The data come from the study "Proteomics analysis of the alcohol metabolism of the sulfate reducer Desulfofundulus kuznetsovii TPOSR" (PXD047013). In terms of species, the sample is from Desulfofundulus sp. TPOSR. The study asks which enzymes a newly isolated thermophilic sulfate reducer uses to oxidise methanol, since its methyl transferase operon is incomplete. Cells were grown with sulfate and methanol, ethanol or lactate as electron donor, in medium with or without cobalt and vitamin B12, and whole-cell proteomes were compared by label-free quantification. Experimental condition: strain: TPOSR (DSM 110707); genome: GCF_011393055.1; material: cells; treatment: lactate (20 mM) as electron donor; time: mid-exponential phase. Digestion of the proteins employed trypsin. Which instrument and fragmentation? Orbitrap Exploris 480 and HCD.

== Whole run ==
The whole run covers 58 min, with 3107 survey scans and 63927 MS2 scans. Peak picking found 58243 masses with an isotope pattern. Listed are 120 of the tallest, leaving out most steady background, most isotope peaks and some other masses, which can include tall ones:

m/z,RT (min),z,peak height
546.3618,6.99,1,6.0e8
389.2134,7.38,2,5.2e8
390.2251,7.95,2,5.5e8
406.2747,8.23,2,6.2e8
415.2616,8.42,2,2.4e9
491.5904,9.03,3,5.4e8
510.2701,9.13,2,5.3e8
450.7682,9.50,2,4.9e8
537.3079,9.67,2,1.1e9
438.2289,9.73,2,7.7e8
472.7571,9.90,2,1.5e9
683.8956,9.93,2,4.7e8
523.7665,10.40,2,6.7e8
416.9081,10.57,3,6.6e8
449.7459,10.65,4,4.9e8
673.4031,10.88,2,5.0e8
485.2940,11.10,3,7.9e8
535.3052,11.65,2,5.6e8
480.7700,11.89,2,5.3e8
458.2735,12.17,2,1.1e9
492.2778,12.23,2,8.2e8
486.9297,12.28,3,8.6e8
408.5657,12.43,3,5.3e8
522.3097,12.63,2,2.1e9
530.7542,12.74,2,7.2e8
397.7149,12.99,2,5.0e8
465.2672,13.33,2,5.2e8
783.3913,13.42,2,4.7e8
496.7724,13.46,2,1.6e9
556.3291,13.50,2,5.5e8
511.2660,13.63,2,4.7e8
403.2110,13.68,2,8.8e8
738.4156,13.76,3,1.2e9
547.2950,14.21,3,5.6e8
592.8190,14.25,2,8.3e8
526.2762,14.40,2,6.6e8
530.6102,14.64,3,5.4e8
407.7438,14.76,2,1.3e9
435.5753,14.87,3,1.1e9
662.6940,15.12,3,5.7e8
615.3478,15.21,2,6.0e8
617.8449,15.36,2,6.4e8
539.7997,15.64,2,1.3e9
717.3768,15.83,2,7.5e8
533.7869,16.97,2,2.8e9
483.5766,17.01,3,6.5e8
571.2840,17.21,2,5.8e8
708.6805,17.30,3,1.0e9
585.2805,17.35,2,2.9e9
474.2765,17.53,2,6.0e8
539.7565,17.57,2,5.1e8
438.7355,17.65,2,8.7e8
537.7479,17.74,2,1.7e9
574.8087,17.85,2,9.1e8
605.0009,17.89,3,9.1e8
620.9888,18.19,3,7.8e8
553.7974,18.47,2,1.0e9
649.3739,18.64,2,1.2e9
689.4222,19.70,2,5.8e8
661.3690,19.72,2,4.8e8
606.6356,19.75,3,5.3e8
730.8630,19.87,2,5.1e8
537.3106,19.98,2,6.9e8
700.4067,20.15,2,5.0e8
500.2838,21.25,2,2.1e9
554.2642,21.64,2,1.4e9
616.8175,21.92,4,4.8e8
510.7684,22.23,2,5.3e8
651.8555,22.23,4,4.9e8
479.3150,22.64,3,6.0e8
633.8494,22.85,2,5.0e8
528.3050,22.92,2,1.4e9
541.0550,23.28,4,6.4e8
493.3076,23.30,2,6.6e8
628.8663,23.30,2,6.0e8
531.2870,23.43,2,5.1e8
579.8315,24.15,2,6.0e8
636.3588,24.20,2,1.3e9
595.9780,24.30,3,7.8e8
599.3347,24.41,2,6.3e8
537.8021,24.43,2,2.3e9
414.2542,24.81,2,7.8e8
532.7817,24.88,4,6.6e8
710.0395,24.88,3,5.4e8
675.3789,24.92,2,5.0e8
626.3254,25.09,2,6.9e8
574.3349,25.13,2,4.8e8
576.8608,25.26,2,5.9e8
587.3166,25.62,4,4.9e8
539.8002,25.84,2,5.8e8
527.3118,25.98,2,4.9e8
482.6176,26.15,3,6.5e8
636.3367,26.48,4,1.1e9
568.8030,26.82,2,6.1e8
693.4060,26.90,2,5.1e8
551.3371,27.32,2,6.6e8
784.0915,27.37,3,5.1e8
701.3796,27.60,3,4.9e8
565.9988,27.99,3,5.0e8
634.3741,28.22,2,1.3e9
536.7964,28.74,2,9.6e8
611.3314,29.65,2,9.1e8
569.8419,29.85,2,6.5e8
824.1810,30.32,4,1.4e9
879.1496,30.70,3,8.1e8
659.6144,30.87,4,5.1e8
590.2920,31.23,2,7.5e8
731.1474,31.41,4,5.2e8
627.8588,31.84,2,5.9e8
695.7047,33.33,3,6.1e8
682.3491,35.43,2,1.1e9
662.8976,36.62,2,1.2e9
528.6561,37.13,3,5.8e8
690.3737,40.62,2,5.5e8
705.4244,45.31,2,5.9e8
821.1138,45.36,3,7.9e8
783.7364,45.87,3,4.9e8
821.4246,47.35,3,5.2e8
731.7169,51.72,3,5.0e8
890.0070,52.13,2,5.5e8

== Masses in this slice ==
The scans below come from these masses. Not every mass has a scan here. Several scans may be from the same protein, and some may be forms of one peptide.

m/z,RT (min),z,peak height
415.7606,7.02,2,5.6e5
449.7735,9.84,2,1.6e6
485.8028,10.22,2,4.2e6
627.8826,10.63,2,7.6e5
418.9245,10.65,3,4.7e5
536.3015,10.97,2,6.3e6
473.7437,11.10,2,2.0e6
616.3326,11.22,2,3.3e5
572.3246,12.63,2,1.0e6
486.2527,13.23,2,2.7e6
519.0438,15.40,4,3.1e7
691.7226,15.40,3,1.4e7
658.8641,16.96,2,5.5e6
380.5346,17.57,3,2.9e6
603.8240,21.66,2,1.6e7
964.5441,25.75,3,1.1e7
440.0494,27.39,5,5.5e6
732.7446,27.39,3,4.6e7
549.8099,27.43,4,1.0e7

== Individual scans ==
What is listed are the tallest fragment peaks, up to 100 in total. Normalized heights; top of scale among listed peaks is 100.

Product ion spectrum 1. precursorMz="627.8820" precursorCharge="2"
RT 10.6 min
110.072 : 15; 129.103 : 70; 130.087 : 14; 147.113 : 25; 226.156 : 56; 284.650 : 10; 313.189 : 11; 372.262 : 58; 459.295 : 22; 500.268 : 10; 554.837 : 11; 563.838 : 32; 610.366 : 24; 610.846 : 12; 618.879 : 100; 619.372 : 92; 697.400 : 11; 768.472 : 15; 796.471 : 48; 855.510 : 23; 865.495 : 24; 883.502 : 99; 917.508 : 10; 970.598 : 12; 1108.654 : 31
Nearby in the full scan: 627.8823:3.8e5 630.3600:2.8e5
First choice: QRVLEAVSPKK, probability 0.99
Explained peaks: {"147.11": "y1 +K", "372.26": "y3 +PK", "459.30": "y4 +S", "970.60": "y9", "697.40": "b6", "796.47": "b7 +V", "883.50": "b8 +S", "1108.65": "b10 +PK", "129.10": "y1-18", "130.09": "y1-17", "865.50": "b8-18", "768.47": "a7", "855.51": "a8", "618.88": "parent-18(2+)", "619.37": "parent-17(2+)", "226.16": "internal-PK", "313.19": "internal-SPK"}

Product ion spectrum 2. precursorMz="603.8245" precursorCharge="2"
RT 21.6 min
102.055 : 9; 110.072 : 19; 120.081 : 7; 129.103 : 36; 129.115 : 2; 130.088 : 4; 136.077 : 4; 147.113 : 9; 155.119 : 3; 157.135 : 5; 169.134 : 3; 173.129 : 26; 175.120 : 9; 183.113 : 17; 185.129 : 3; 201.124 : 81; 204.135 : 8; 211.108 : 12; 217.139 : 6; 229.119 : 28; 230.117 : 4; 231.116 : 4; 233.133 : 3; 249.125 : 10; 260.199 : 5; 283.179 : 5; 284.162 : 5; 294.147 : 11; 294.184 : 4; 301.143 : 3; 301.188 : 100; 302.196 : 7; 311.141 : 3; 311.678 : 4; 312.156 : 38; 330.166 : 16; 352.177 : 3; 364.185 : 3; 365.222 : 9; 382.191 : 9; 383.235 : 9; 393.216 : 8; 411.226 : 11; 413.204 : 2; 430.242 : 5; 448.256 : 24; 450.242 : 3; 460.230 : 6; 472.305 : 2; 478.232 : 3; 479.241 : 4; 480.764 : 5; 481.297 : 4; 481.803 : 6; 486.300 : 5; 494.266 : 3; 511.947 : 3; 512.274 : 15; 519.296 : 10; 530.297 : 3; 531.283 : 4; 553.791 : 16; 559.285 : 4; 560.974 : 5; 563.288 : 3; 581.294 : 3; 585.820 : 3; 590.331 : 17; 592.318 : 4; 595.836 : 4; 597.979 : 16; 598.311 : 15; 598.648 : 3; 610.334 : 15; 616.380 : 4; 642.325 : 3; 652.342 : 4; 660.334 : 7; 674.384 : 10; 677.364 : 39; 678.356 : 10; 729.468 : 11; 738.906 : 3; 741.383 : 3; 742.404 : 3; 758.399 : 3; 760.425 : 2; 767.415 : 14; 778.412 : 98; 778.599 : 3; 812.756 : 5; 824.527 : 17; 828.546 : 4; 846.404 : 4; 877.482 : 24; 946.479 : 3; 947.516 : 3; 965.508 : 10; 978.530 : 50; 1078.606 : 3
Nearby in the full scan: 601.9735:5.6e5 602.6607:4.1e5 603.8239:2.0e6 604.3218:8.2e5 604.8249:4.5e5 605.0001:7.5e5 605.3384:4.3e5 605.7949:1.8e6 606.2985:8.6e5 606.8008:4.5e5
First choice: EVTVTSAAFPGK, probability 0.99
Explained peaks: {"147.11": "y1 +K", "204.14": "y2 +G", "301.19": "y3 +P", "448.26": "y4 +F", "519.30": "y5 +A", "590.33": "y6 +A", "677.36": "y7 +S", "778.41": "y8 +T", "877.48": "y9 +V", "978.53": "y10 +T", "229.12": "b2 +EV", "330.17": "b3 +T", "129.10": "y1-18", "130.09": "y1-17", "283.18": "y3-18", "284.16": "y3-17", "660.33": "y7-17", "430.24": "y9-18(2+)", "480.76": "y10-18(2+)", "530.30": "y11-18(2+)", "211.11": "b2-18", "312.16": "b3-18", "411.23": "b4-18", "512.27": "b5-18", "741.38": "b8-18", "102.06": "a1", "201.12": "a2", "120.08": "imm F"}

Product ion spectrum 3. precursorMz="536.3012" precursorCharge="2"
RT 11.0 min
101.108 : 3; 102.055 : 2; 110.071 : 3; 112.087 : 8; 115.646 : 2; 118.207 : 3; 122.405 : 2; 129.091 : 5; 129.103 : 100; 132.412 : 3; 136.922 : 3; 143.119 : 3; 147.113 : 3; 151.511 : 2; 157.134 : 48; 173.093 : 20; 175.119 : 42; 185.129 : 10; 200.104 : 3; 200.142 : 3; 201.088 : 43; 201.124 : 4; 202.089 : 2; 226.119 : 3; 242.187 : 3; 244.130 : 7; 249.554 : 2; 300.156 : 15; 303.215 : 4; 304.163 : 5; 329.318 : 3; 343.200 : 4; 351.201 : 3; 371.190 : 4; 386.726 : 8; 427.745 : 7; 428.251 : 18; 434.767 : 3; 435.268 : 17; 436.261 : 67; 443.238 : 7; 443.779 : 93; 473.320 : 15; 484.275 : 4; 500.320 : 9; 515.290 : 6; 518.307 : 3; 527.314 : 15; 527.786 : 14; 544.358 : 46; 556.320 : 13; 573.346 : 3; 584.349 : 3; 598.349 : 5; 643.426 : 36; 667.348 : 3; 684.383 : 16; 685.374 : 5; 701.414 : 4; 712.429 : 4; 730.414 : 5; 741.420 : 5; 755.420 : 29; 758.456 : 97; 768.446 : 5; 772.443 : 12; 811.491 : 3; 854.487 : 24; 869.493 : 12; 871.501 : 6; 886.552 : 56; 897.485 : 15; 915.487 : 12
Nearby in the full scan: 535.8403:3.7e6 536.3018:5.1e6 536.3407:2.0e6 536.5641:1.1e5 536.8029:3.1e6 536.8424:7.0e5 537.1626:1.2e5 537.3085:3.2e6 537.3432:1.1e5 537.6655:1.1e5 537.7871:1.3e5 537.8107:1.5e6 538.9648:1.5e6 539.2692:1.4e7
First choice: AEVAQLRER, probability 0.99
Explained peaks: {"175.12": "y1 +R", "304.16": "y2 +E", "573.35": "y4 +LR", "701.41": "y5 +Q", "351.20": "y5(2+)", "772.44": "y6 +A", "386.73": "y6(2+)", "871.50": "y7 +V", "436.26": "y7(2+)", "201.09": "b2 +AE", "300.16": "b3 +V", "371.19": "b4 +A", "768.45": "b7 +QLR", "897.49": "b8 +E", "443.24": "y3-17", "556.32": "y4-17", "684.38": "y5-17", "755.42": "y6-17", "854.49": "y7-17", "427.75": "y7-17(2+)", "173.09": "a2", "343.20": "a4", "869.49": "a8", "527.79": "parent-17(2+)", "102.06": "imm E", "112.09": "imm R-17", "202.09": "b2+i"}
Looks chimeric with: AIKDVAGIKR/2 at m/z 535.84, with b2 185.13, y2 303.22, b4 428.25, y4 473.32, y5 544.36, y6 643.43, y7 758.46, y8 886.55

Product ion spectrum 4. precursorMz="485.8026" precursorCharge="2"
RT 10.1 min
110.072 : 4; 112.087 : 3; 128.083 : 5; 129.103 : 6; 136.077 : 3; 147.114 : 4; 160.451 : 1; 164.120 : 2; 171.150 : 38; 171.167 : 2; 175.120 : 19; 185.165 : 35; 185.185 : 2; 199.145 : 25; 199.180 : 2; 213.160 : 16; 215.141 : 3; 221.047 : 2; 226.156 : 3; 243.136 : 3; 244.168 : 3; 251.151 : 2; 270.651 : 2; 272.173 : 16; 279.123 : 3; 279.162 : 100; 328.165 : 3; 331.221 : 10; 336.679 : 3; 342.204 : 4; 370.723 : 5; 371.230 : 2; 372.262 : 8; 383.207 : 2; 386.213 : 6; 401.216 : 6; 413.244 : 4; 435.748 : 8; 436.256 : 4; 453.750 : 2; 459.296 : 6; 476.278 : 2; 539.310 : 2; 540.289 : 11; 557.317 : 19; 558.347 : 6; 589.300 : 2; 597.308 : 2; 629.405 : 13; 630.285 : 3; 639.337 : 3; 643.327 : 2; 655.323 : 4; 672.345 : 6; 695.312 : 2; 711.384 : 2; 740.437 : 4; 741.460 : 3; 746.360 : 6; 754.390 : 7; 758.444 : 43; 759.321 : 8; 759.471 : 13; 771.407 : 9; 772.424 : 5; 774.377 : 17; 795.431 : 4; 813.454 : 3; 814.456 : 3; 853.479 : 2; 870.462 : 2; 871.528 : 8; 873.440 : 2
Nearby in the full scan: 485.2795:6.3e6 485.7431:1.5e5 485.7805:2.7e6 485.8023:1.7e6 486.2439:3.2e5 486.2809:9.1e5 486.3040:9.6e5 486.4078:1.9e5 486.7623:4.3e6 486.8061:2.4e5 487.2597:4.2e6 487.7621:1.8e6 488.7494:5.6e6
Compared with scan 1, this peptide measures about 284.16 Da lighter. Shared peaks include that scan's y1, y3 and y4. Shifted by that mass: scan 1's b6 to 413.24 (b4 here).
First choice: VLEAVSPKK, probability 0.98
Explained peaks: {"147.11": "y1 +K", "372.26": "y3 +PK", "459.30": "y4 +S", "629.41": "y6 +AV", "758.44": "y7 +E", "871.53": "y8 +L", "213.16": "b2 +VL", "342.20": "b3 +E", "413.24": "b4 +A", "129.10": "y1-18", "740.44": "y7-18", "370.72": "y7-18(2+)", "185.17": "a2"}

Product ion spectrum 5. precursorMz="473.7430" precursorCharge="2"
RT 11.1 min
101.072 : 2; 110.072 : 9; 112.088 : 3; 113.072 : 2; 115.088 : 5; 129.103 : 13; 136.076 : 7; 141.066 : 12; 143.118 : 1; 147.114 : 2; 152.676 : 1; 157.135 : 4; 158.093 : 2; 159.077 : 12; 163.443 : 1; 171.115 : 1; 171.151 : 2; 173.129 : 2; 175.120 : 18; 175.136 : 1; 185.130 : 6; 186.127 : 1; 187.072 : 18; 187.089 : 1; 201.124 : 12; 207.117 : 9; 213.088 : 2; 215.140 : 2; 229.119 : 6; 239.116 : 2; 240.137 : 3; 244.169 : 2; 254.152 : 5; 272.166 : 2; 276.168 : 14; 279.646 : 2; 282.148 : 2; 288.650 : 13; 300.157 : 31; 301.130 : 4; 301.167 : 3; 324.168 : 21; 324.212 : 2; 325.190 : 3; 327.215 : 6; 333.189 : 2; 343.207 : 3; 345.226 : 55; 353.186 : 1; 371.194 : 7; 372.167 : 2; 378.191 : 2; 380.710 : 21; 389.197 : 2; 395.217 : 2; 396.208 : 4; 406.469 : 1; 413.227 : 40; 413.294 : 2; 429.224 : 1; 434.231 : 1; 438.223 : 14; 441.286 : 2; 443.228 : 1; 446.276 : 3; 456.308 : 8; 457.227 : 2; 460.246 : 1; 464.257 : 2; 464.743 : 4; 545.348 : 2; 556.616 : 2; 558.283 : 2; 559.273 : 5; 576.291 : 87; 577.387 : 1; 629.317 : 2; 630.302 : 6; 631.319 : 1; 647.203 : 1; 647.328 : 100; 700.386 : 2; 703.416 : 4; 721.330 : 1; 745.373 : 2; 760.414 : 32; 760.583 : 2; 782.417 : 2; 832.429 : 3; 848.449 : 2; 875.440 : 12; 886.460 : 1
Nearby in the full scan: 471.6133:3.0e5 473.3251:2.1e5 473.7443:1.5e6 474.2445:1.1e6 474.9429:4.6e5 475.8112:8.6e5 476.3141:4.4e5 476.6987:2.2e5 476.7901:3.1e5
First choice: ADLAYHTR, probability 0.99
Explained peaks: {"175.12": "y1 +R", "276.17": "y2 +T", "413.23": "y3 +H", "576.29": "y4 +Y", "288.65": "y4(2+)", "647.33": "y5 +A", "324.17": "y5(2+)", "760.41": "y6 +L", "380.71": "y6(2+)", "875.44": "y7 +D", "438.22": "y7(2+)", "187.07": "b2 +AD", "300.16": "b3 +L", "371.19": "b4 +A", "158.09": "y1-17", "395.22": "y3-18", "558.28": "y4-18", "279.65": "y4-18(2+)", "629.32": "y5-18", "630.30": "y5-17", "282.15": "b3-18", "353.19": "b4-18", "159.08": "a2", "157.14": "internal-LA-28", "185.13": "internal-LA", "201.12": "internal-DL-28", "229.12": "internal-DL", "239.12": "internal-HT", "301.13": "internal-YH", "372.17": "internal-AYH", "110.07": "imm H", "112.09": "imm R-17", "136.08": "imm Y"}

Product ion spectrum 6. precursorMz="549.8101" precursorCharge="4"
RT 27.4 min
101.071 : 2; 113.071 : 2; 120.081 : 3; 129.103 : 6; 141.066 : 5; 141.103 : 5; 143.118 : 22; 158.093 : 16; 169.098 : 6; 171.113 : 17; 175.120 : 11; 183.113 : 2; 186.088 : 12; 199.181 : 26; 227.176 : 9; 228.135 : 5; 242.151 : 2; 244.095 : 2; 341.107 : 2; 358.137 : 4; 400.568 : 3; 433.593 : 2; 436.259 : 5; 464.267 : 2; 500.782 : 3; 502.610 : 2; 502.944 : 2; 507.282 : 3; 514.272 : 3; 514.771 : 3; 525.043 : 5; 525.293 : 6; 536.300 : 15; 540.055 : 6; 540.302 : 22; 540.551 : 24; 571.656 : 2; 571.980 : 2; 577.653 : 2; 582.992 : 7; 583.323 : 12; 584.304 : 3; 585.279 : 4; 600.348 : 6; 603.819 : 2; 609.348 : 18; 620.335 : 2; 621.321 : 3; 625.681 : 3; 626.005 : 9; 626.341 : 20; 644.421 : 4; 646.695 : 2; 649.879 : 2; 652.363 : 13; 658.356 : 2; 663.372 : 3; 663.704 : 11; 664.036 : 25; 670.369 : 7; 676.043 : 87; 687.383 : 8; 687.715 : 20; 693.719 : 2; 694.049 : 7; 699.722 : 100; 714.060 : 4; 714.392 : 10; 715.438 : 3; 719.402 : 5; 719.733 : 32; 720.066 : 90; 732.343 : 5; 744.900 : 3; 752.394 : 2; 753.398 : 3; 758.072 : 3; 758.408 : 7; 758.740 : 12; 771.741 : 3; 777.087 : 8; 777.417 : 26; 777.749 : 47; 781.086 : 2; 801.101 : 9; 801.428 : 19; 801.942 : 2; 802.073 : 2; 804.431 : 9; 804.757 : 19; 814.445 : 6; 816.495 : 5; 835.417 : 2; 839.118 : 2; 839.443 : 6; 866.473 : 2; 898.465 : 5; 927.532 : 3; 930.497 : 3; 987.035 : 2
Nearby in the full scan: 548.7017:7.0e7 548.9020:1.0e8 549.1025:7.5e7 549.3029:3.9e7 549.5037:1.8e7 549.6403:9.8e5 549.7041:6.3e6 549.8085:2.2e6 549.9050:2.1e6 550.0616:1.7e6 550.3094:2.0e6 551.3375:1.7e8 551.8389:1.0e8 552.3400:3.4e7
First choice: VAAEIREEVKAEVAQLRER, probability 0.99
Explained peaks: {"175.12": "y1 +R", "436.26": "y7(2+)", "500.78": "y8(2+) +E", "536.30": "y9(2+) +A", "600.35": "y10(2+) +K", "400.57": "y10(3+)", "649.88": "y11(2+) +V", "433.59": "y11(3+)", "571.66": "y14(3+) +REE", "609.35": "y15(3+) +I", "652.36": "y16(3+) +E", "676.04": "y17(3+) +A", "507.28": "y17(4+)", "699.72": "y18(3+) +A", "525.04": "y18(4+)", "171.11": "b2 +VA", "242.15": "b3 +A", "898.47": "b8", "158.09": "y1-17", "752.39": "b7-17", "143.12": "a2", "101.07": "imm Q", "525.29": "y18(4+)+i"}

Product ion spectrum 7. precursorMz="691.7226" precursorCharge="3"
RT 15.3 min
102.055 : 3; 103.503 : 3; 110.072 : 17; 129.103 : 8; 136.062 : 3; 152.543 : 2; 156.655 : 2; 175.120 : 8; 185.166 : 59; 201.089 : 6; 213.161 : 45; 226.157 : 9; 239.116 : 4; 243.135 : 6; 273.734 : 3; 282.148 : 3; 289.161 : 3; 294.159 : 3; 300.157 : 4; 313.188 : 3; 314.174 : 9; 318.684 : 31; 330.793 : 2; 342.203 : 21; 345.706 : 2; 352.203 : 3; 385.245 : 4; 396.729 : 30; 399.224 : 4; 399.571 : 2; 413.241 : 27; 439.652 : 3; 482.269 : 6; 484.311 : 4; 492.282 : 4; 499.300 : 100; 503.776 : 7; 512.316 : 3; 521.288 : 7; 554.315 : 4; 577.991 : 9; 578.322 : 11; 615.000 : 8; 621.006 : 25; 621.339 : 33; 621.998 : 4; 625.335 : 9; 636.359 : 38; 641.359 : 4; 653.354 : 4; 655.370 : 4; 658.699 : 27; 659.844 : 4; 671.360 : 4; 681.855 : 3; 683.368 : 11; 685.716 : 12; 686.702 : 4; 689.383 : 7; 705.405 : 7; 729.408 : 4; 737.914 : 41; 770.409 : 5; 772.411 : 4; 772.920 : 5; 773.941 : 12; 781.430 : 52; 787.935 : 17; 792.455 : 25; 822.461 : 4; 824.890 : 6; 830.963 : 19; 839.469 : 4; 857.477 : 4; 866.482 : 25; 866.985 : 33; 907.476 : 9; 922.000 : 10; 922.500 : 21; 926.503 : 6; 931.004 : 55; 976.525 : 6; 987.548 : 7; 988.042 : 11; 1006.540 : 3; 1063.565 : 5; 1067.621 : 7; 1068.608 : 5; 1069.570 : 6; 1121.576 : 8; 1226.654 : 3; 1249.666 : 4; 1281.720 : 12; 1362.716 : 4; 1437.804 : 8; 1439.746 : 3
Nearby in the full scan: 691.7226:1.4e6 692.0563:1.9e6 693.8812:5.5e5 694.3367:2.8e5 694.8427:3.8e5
Relative to scan 4, the neutral mass is about 1102.56 Da heavier. The peaks in common include scan 4's b2, b3 and b4. Moved by the same mass: scan 4's y1 to 1249.67 (y11 here).
First choice: VLEAVSPKKDVDGVHPINR, probability 0.99
Explained peaks: {"175.12": "y1 +R", "289.16": "y2 +N", "499.30": "y4 +PI", "636.36": "y5 +H", "318.68": "y5(2+)", "792.46": "y7 +GV", "396.73": "y7(2+)", "907.48": "y8 +D", "1006.54": "y9 +V", "503.78": "y9(2+)", "1121.58": "y10 +D", "1249.67": "y11 +K", "625.34": "y11(2+)", "689.38": "y12(2+) +K", "737.91": "y13(2+) +P", "781.43": "y14(2+) +S", "830.96": "y15(2+) +V", "866.48": "y16(2+) +A", "577.99": "y16(3+)", "931.00": "y17(2+) +E", "621.01": "y17(3+)", "987.55": "y18(2+) +L", "658.70": "y18(3+)", "213.16": "b2 +VL", "342.20": "b3 +E", "413.24": "b4 +A", "512.32": "b5 +V", "1067.62": "b10", "1281.72": "b12 +VD", "641.36": "b12(2+)", "1437.80": "b14 +GV", "787.94": "b15(2+) +H", "482.27": "y4-17", "729.41": "y13-17(2+)", "772.92": "y14-17(2+)", "857.48": "y16-18(2+)", "922.00": "y17-18(2+)", "922.50": "y17-17(2+)", "185.17": "a2", "385.25": "a4", "685.72": "parent-18(3+)", "201.09": "internal-EA", "226.16": "internal-PK", "243.14": "internal-LE", "282.15": "internal-EAV-18", "294.16": "internal-GVH", "300.16": "internal-EAV", "313.19": "internal-SPK", "314.17": "internal-LEA", "102.06": "imm E", "110.07": "imm H", "578.32": "y16(3+)+i", "621.34": "y17(3+)+i", "866.99": "y16(2+)+i", "988.04": "y18(2+)+i"}

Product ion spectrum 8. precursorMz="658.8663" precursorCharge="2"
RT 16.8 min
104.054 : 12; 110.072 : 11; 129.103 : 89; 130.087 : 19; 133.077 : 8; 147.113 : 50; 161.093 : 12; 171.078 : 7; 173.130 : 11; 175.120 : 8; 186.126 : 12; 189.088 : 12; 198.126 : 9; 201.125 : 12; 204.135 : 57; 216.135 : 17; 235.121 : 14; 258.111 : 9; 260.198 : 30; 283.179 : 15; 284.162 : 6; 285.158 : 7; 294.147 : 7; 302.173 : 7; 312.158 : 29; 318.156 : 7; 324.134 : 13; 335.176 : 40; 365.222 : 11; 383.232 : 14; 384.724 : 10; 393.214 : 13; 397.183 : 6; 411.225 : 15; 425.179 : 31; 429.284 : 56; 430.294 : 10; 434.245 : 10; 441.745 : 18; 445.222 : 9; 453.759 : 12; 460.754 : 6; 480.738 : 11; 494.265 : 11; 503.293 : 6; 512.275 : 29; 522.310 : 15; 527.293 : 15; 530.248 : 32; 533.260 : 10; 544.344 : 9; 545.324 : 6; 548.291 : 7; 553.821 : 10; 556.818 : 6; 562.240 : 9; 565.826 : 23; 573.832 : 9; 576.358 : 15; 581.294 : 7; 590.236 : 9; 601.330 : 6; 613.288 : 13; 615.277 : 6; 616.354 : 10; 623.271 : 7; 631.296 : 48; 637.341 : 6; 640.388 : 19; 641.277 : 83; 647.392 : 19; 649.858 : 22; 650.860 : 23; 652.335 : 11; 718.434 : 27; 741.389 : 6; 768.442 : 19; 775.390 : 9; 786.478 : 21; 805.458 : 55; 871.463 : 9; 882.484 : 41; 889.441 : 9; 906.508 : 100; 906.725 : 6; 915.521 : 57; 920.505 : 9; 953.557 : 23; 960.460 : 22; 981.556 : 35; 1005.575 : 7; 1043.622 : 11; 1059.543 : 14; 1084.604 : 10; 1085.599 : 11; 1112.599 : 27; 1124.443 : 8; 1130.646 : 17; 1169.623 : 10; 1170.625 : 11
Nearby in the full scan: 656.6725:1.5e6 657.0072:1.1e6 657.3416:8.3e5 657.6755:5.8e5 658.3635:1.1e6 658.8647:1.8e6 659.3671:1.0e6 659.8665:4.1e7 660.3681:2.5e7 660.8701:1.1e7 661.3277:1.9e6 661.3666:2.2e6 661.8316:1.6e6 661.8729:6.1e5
First choice: [-18.0106]-EVTVTSAAFPGKK, probability 0.70
Explained peaks: {"147.11": "y1 +K", "429.28": "y4 +PGK", "576.36": "y5 +F", "647.39": "y6 +A", "718.43": "y7 +A", "805.46": "y8 +S", "906.51": "y9 +T", "453.76": "y9(2+)", "1005.58": "y10 +V", "503.29": "y10(2+)", "553.82": "y11(2+) +T", "312.16": "b3 +[-18.0106]-EVT", "411.23": "b4 +V", "512.28": "b5 +T", "741.39": "b8 +SAA", "1170.63": "b12", "129.10": "y1-18", "130.09": "y1-17", "294.15": "b3-18", "393.21": "b4-18", "494.27": "b5-18", "581.29": "b6-18", "652.34": "b7-18", "284.16": "a3", "383.23": "a4", "649.86": "parent-18(2+)", "283.18": "internal-PGK", "302.17": "internal-TVT"}

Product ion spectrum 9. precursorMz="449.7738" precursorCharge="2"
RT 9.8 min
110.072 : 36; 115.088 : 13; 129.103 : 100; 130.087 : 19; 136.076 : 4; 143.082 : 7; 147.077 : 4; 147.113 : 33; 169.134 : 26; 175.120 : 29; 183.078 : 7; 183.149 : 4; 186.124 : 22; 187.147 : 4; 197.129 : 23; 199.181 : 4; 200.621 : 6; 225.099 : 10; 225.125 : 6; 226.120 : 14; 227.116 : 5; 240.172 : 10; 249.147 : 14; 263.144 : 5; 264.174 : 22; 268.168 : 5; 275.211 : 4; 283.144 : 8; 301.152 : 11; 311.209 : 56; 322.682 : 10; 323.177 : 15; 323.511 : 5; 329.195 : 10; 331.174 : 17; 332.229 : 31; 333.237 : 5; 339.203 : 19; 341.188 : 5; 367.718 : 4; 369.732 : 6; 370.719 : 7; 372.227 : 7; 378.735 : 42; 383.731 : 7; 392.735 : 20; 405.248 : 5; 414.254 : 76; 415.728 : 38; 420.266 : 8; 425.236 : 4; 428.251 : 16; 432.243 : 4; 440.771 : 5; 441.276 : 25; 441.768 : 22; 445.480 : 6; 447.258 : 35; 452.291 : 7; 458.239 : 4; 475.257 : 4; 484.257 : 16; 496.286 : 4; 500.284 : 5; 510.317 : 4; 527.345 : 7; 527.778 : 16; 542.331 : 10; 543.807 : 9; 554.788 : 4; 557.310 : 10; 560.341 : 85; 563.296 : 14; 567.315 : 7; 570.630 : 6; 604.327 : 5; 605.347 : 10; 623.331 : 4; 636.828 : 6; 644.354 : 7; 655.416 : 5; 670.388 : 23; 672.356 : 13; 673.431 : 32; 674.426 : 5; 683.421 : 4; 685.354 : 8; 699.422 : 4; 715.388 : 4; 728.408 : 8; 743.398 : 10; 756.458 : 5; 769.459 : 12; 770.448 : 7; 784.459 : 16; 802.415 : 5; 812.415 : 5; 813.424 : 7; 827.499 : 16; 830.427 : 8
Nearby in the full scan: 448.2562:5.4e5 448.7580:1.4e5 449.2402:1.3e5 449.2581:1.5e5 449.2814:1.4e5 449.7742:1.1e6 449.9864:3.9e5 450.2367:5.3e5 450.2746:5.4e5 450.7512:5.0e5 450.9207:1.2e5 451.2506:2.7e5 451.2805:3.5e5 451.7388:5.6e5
First choice: AAT[-18.0106]LIDGKK, probability 0.90
Explained peaks: {"147.11": "y1 +K", "275.21": "y2 +K", "332.23": "y3 +G", "447.26": "y4 +D", "560.34": "y5 +I", "673.43": "y6 +L", "756.46": "y7 +T[-18.0106]", "378.74": "y7(2+)", "827.50": "y8 +A", "414.25": "y8(2+)", "143.08": "b2 +AA", "226.12": "b3 +T[-18.0106]", "339.20": "b4 +L", "452.29": "b5 +I", "567.32": "b6 +D", "129.10": "y1-18", "130.09": "y1-17", "542.33": "y5-18", "655.42": "y6-18", "369.73": "y7-18(2+)", "405.25": "y8-18(2+)", "367.72": "b8-18(2+)", "115.09": "a2", "311.21": "a4", "440.77": "parent-18(2+)", "268.17": "internal-AT[-18.0106]L", "301.15": "internal-DGK"}

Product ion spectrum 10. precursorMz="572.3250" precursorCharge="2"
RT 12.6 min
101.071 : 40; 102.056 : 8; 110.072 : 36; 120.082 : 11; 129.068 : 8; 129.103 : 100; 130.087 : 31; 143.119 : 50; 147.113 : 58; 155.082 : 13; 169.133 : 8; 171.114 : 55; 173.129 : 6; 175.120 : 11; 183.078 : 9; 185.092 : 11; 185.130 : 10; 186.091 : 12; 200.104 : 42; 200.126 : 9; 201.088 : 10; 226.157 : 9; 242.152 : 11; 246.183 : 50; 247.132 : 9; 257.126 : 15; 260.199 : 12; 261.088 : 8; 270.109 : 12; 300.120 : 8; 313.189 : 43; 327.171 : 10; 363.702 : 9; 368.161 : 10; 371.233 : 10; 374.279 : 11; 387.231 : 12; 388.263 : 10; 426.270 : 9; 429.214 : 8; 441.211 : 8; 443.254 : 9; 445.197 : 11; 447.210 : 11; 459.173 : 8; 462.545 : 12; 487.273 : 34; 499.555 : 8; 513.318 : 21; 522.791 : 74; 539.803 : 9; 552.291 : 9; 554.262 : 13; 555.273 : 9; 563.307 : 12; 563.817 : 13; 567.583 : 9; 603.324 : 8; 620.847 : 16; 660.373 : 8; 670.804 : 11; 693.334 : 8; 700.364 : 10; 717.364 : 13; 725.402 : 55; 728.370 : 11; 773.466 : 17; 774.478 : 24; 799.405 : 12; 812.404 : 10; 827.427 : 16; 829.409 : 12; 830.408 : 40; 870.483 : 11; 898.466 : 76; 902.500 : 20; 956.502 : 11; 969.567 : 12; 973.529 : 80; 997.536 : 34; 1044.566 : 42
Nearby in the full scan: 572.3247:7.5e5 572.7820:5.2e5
Against scan 6, this peptide measures about 1052.58 Da lighter. The peaks in common include that scan's b2, b3 and b8.
First choice: VAAEIREEVK, probability 0.99
Explained peaks: {"147.11": "y1 +K", "246.18": "y2 +V", "660.37": "y5 +REE", "773.47": "y6 +I", "387.23": "y6(2+)", "902.50": "y7 +E", "973.53": "y8 +A", "487.27": "y8(2+)", "1044.57": "y9 +A", "522.79": "y9(2+)", "171.11": "b2 +VA", "242.15": "b3 +A", "898.47": "b8", "997.54": "b9 +V", "129.10": "y1-18", "130.09": "y1-17", "956.50": "y8-17", "143.12": "a2", "563.82": "parent-17(2+)", "183.08": "internal-AE-18", "201.09": "internal-AE", "102.06": "imm E"}

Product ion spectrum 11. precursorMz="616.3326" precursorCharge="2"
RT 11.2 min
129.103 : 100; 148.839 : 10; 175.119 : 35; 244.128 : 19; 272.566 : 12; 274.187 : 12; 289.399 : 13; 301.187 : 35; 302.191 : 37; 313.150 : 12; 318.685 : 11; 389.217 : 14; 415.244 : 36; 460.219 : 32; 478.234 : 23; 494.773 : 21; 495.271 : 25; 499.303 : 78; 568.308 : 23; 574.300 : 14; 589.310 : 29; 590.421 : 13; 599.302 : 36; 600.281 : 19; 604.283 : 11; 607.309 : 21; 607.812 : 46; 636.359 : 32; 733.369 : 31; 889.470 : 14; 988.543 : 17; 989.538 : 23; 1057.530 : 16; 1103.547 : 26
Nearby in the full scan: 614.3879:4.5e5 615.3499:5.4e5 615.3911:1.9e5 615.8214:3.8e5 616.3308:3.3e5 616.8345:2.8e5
Compared with scan 7, this peptide measures about 841.50 Da lighter. Shared peaks include scan 7's y1, y4, y5 and y5(2+).
First choice: KDVD[-18.0106]GVHPINR, probability 0.85
Explained peaks: {"175.12": "y1 +R", "499.30": "y4 +PIN", "636.36": "y5 +H", "318.69": "y5(2+)", "889.47": "y8 +D[-18.0106]GV", "988.54": "y9 +V", "494.77": "y9(2+)", "1103.55": "y10 +D", "244.13": "b2 +KD", "733.37": "b7", "1057.53": "b10 +PIN", "607.81": "parent-17(2+)", "495.27": "y9(2+)+i"}

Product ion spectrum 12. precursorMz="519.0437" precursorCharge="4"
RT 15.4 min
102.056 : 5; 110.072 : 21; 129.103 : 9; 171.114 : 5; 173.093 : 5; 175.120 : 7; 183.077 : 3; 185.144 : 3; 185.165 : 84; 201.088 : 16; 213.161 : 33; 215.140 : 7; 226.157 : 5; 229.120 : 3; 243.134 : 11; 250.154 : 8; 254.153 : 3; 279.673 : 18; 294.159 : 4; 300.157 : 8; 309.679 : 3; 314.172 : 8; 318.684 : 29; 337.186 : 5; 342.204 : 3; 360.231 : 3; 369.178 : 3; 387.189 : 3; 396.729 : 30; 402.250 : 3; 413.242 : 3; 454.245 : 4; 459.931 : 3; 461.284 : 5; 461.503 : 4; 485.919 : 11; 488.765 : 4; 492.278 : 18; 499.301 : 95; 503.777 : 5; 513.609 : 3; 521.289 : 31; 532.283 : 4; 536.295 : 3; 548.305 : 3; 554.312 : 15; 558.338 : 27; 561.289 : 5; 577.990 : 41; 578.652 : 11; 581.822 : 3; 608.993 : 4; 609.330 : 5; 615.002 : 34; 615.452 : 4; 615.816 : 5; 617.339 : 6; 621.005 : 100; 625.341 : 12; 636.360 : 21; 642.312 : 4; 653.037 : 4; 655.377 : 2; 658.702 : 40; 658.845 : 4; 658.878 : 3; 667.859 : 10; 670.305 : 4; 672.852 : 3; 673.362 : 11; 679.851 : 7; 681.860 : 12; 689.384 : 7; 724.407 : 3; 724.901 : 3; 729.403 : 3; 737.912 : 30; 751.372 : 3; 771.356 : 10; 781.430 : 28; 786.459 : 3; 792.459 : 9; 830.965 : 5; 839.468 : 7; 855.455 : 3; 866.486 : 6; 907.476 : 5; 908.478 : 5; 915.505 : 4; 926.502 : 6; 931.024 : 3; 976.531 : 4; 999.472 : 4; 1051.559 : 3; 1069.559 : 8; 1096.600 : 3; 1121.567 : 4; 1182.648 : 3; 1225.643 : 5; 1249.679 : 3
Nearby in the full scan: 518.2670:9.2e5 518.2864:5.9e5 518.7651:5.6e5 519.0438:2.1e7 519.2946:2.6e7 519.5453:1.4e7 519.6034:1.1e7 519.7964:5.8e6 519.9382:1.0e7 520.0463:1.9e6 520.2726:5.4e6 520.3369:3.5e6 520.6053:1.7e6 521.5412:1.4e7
The same neutral mass as scan 7, in a different charge state and at about the same time. Recurring here: that scan's y12(2+), y13(2+), y14(2+), y15(2+), y16(2+), y16(3+), y17(3+) and y18(3+).
First choice: VLEAVSPKKDVDGVHPINR, probability 0.99
Explained peaks: {"175.12": "y1 +R", "402.25": "y3 +IN", "499.30": "y4 +P", "250.15": "y4(2+)", "636.36": "y5 +H", "318.68": "y5(2+)", "792.46": "y7 +GV", "396.73": "y7(2+)", "907.48": "y8 +D", "454.25": "y8(2+)", "503.78": "y9(2+) +V", "1121.57": "y10 +D", "561.29": "y10(2+)", "1249.68": "y11 +K", "625.34": "y11(2+)", "689.38": "y12(2+) +K", "459.93": "y12(3+)", "737.91": "y13(2+) +P", "492.28": "y13(3+)", "781.43": "y14(2+) +S", "521.29": "y14(3+)", "830.97": "y15(2+) +V", "554.31": "y15(3+)", "866.49": "y16(2+) +A", "577.99": "y16(3+)", "621.01": "y17(3+) +E", "658.70": "y18(3+) +L", "213.16": "b2 +VL", "342.20": "b3 +E", "413.24": "b4 +A", "729.40": "y13-17(2+)", "185.17": "a2", "171.11": "internal-AV", "173.09": "internal-EA-28", "183.08": "internal-EA-18", "201.09": "internal-EA", "215.14": "internal-LE-28", "226.16": "internal-PK", "243.13": "internal-LE", "294.16": "internal-GVH", "300.16": "internal-EAV", "314.17": "internal-LEA", "387.19": "internal-EAVS", "102.06": "imm E", "110.07": "imm H"}

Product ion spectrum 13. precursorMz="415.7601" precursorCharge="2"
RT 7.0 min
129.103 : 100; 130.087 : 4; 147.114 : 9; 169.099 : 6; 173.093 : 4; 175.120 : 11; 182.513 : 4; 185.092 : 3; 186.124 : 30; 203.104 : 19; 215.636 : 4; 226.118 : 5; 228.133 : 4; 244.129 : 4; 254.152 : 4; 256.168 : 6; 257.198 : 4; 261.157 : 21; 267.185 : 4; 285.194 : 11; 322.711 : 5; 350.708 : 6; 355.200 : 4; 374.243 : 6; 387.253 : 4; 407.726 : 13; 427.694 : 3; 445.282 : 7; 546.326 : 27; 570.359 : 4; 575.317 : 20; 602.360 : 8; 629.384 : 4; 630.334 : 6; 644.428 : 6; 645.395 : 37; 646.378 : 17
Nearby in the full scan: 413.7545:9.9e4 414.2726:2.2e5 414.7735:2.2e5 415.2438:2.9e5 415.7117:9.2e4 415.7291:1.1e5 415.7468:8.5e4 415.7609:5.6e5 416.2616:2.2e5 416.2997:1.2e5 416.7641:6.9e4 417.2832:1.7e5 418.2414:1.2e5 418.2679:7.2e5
First choice: GKVTAINK, probability 0.99
Explained peaks: {"147.11": "y1 +K", "261.16": "y2 +N", "374.24": "y3 +I", "445.28": "y4 +A", "546.33": "y5 +T", "645.40": "y6 +V", "387.25": "y7(2+) +K", "186.12": "b2 +GK", "285.19": "b3 +V", "570.36": "b6 +TAI", "129.10": "y1-18", "130.09": "y1-17", "244.13": "y2-17", "169.10": "b2-17", "267.19": "b3-18", "257.20": "a3", "173.09": "internal-TA"}

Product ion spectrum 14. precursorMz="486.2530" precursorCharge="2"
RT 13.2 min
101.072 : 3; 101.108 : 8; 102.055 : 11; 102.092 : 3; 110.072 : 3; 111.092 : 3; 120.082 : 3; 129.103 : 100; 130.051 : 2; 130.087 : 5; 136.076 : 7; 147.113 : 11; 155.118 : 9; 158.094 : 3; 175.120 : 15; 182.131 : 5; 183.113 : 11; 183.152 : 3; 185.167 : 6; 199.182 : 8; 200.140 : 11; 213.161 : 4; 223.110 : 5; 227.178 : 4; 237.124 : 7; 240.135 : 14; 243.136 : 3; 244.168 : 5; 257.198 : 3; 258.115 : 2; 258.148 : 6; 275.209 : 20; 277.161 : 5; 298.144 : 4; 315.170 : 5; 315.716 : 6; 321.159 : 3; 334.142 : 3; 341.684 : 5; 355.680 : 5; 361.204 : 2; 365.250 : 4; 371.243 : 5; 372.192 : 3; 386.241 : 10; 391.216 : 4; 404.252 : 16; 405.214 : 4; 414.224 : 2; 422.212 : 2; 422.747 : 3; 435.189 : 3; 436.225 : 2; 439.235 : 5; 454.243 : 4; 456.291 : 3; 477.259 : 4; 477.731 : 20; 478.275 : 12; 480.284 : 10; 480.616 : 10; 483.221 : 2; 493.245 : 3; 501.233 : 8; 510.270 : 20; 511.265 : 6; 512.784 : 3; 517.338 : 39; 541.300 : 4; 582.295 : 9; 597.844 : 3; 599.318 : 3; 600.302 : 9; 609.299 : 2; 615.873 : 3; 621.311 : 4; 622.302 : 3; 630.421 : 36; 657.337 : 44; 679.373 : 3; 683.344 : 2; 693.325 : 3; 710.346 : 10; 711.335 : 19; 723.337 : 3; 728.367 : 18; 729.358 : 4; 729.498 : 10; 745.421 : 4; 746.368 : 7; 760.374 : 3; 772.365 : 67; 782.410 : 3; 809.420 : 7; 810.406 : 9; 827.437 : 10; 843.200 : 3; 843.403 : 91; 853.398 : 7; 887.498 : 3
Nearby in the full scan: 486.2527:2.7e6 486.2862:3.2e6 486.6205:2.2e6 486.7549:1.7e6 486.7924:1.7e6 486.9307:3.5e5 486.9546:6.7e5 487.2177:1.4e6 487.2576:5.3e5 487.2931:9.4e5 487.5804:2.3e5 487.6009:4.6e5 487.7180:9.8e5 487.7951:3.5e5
First choice: KADFATYR, probability 0.99
Explained peaks: {"175.12": "y1 +R", "439.24": "y3 +TY", "510.27": "y4 +A", "657.34": "y5 +F", "772.37": "y6 +D", "843.40": "y7 +A", "200.14": "b2 +KA", "315.17": "b3 +D", "158.09": "y1-17", "321.16": "y2-17", "493.25": "y4-17", "182.13": "b2-18", "183.11": "b2-17", "298.14": "b3-17", "223.11": "b4-17(2+)", "101.11": "a1", "334.14": "internal-ADF", "435.19": "internal-DFAT", "120.08": "imm F", "136.08": "imm Y"}

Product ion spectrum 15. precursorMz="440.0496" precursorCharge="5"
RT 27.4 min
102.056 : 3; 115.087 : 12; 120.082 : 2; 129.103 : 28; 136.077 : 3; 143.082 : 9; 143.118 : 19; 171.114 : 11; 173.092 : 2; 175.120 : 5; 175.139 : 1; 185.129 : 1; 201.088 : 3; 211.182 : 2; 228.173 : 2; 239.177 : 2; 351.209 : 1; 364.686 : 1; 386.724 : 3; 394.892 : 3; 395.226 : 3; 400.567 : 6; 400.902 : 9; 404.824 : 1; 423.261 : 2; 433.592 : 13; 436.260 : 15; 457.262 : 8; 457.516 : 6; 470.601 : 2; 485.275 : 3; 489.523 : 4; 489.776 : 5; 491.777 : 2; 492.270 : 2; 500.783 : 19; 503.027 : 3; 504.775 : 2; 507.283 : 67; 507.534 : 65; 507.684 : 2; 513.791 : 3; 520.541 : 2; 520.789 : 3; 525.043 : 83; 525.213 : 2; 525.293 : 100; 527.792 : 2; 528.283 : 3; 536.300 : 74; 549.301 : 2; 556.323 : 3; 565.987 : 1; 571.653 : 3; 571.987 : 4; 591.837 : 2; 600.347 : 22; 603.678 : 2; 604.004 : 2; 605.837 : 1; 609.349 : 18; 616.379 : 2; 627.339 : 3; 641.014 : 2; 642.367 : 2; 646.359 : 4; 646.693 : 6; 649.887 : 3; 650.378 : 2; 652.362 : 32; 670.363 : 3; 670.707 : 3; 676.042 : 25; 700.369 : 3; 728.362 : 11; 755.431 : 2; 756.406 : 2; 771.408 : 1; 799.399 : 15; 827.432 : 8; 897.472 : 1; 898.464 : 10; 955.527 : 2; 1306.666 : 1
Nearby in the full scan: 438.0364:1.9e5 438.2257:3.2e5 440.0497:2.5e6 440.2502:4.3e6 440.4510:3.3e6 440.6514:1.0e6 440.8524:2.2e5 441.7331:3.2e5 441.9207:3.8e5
The same neutral mass as scan 6, at another charge and at about the same time. Shared peaks include that scan's y10(2+), y10(3+), y11(2+), y11(3+), y14(3+), y15(3+), y16(3+) and y17(3+).
First choice: VAAEIREEVKAEVAQLRER, probability 0.99
Explained peaks: {"175.12": "y1 +R", "351.21": "y5(2+)", "386.72": "y6(2+) +A", "436.26": "y7(2+) +V", "500.78": "y8(2+) +E", "536.30": "y9(2+) +A", "600.35": "y10(2+) +K", "400.57": "y10(3+)", "649.89": "y11(2+) +V", "433.59": "y11(3+)", "571.65": "y14(3+) +REE", "609.35": "y15(3+) +I", "652.36": "y16(3+) +E", "676.04": "y17(3+) +A", "171.11": "b2 +VA", "898.46": "b8", "556.32": "y4-17", "491.78": "y8-18(2+)", "492.27": "y8-17(2+)", "527.79": "y9-17(2+)", "591.84": "y10-17(2+)", "143.12": "a2", "528.28": "internal-EIRE", "102.06": "imm E", "400.90": "y10(3+)+i", "571.99": "y14(3+)+i"}

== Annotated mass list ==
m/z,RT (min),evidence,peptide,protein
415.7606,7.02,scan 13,GKVTAINK,HlyD family secretion protein (A0A1M6HZN2)
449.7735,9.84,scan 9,AAT[-18.0106]LIDGKK,folD
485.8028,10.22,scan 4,VLEAVSPKK,folD
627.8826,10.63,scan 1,QRVLEAVSPKK,folD
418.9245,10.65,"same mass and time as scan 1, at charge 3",QRVLEAVSPKK,folD
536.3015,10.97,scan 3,AEVAQLRER,folD
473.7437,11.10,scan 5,ADLAYHTR,folD
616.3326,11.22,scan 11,KDVD[-18.0106]GVHPINR,folD
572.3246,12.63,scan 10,VAAEIREEVK,folD
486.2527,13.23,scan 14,KADFATYR,HlyD family secretion protein (A0A1M6HZN2)
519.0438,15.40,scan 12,VLEAVSPKKDVDGVHPINR,folD
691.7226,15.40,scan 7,VLEAVSPKKDVDGVHPINR,folD
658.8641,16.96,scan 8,[-18.0106]-EVTVTSAAFPGKK (uncertain),"HlyD family secretion protein (A0A1M6HZN2), if the peptide is right"
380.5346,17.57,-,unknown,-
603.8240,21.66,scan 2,EVTVTSAAFPGK,HlyD family secretion protein (A0A1M6HZN2)
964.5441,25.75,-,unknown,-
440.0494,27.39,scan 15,VAAEIREEVKAEVAQLRER,folD
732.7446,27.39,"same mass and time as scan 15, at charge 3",VAAEIREEVKAEVAQLRER,folD
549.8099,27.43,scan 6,VAAEIREEVKAEVAQLRER,folD

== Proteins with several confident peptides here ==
- Scans 1, 3, 4, 5, 6, 7, 9, 10, 11, 12 and 15: 9 peptides of Bifunctional protein FolD (folD, A0A1M6I5N1, Desulfofundulus thermosubterraneus). These scans cover residues 2-29, 107-127 and 193-200 of its 283 residues.
- Scans 2, 13 and 14: 3 peptides of HlyD family secretion protein (SAMN02745219_02155, A0A1M6HZN2, Desulfofundulus thermosubterraneus). These scans cover residues 307-318 and 322-337 of its 372 residues. Scan 8 may belong here too.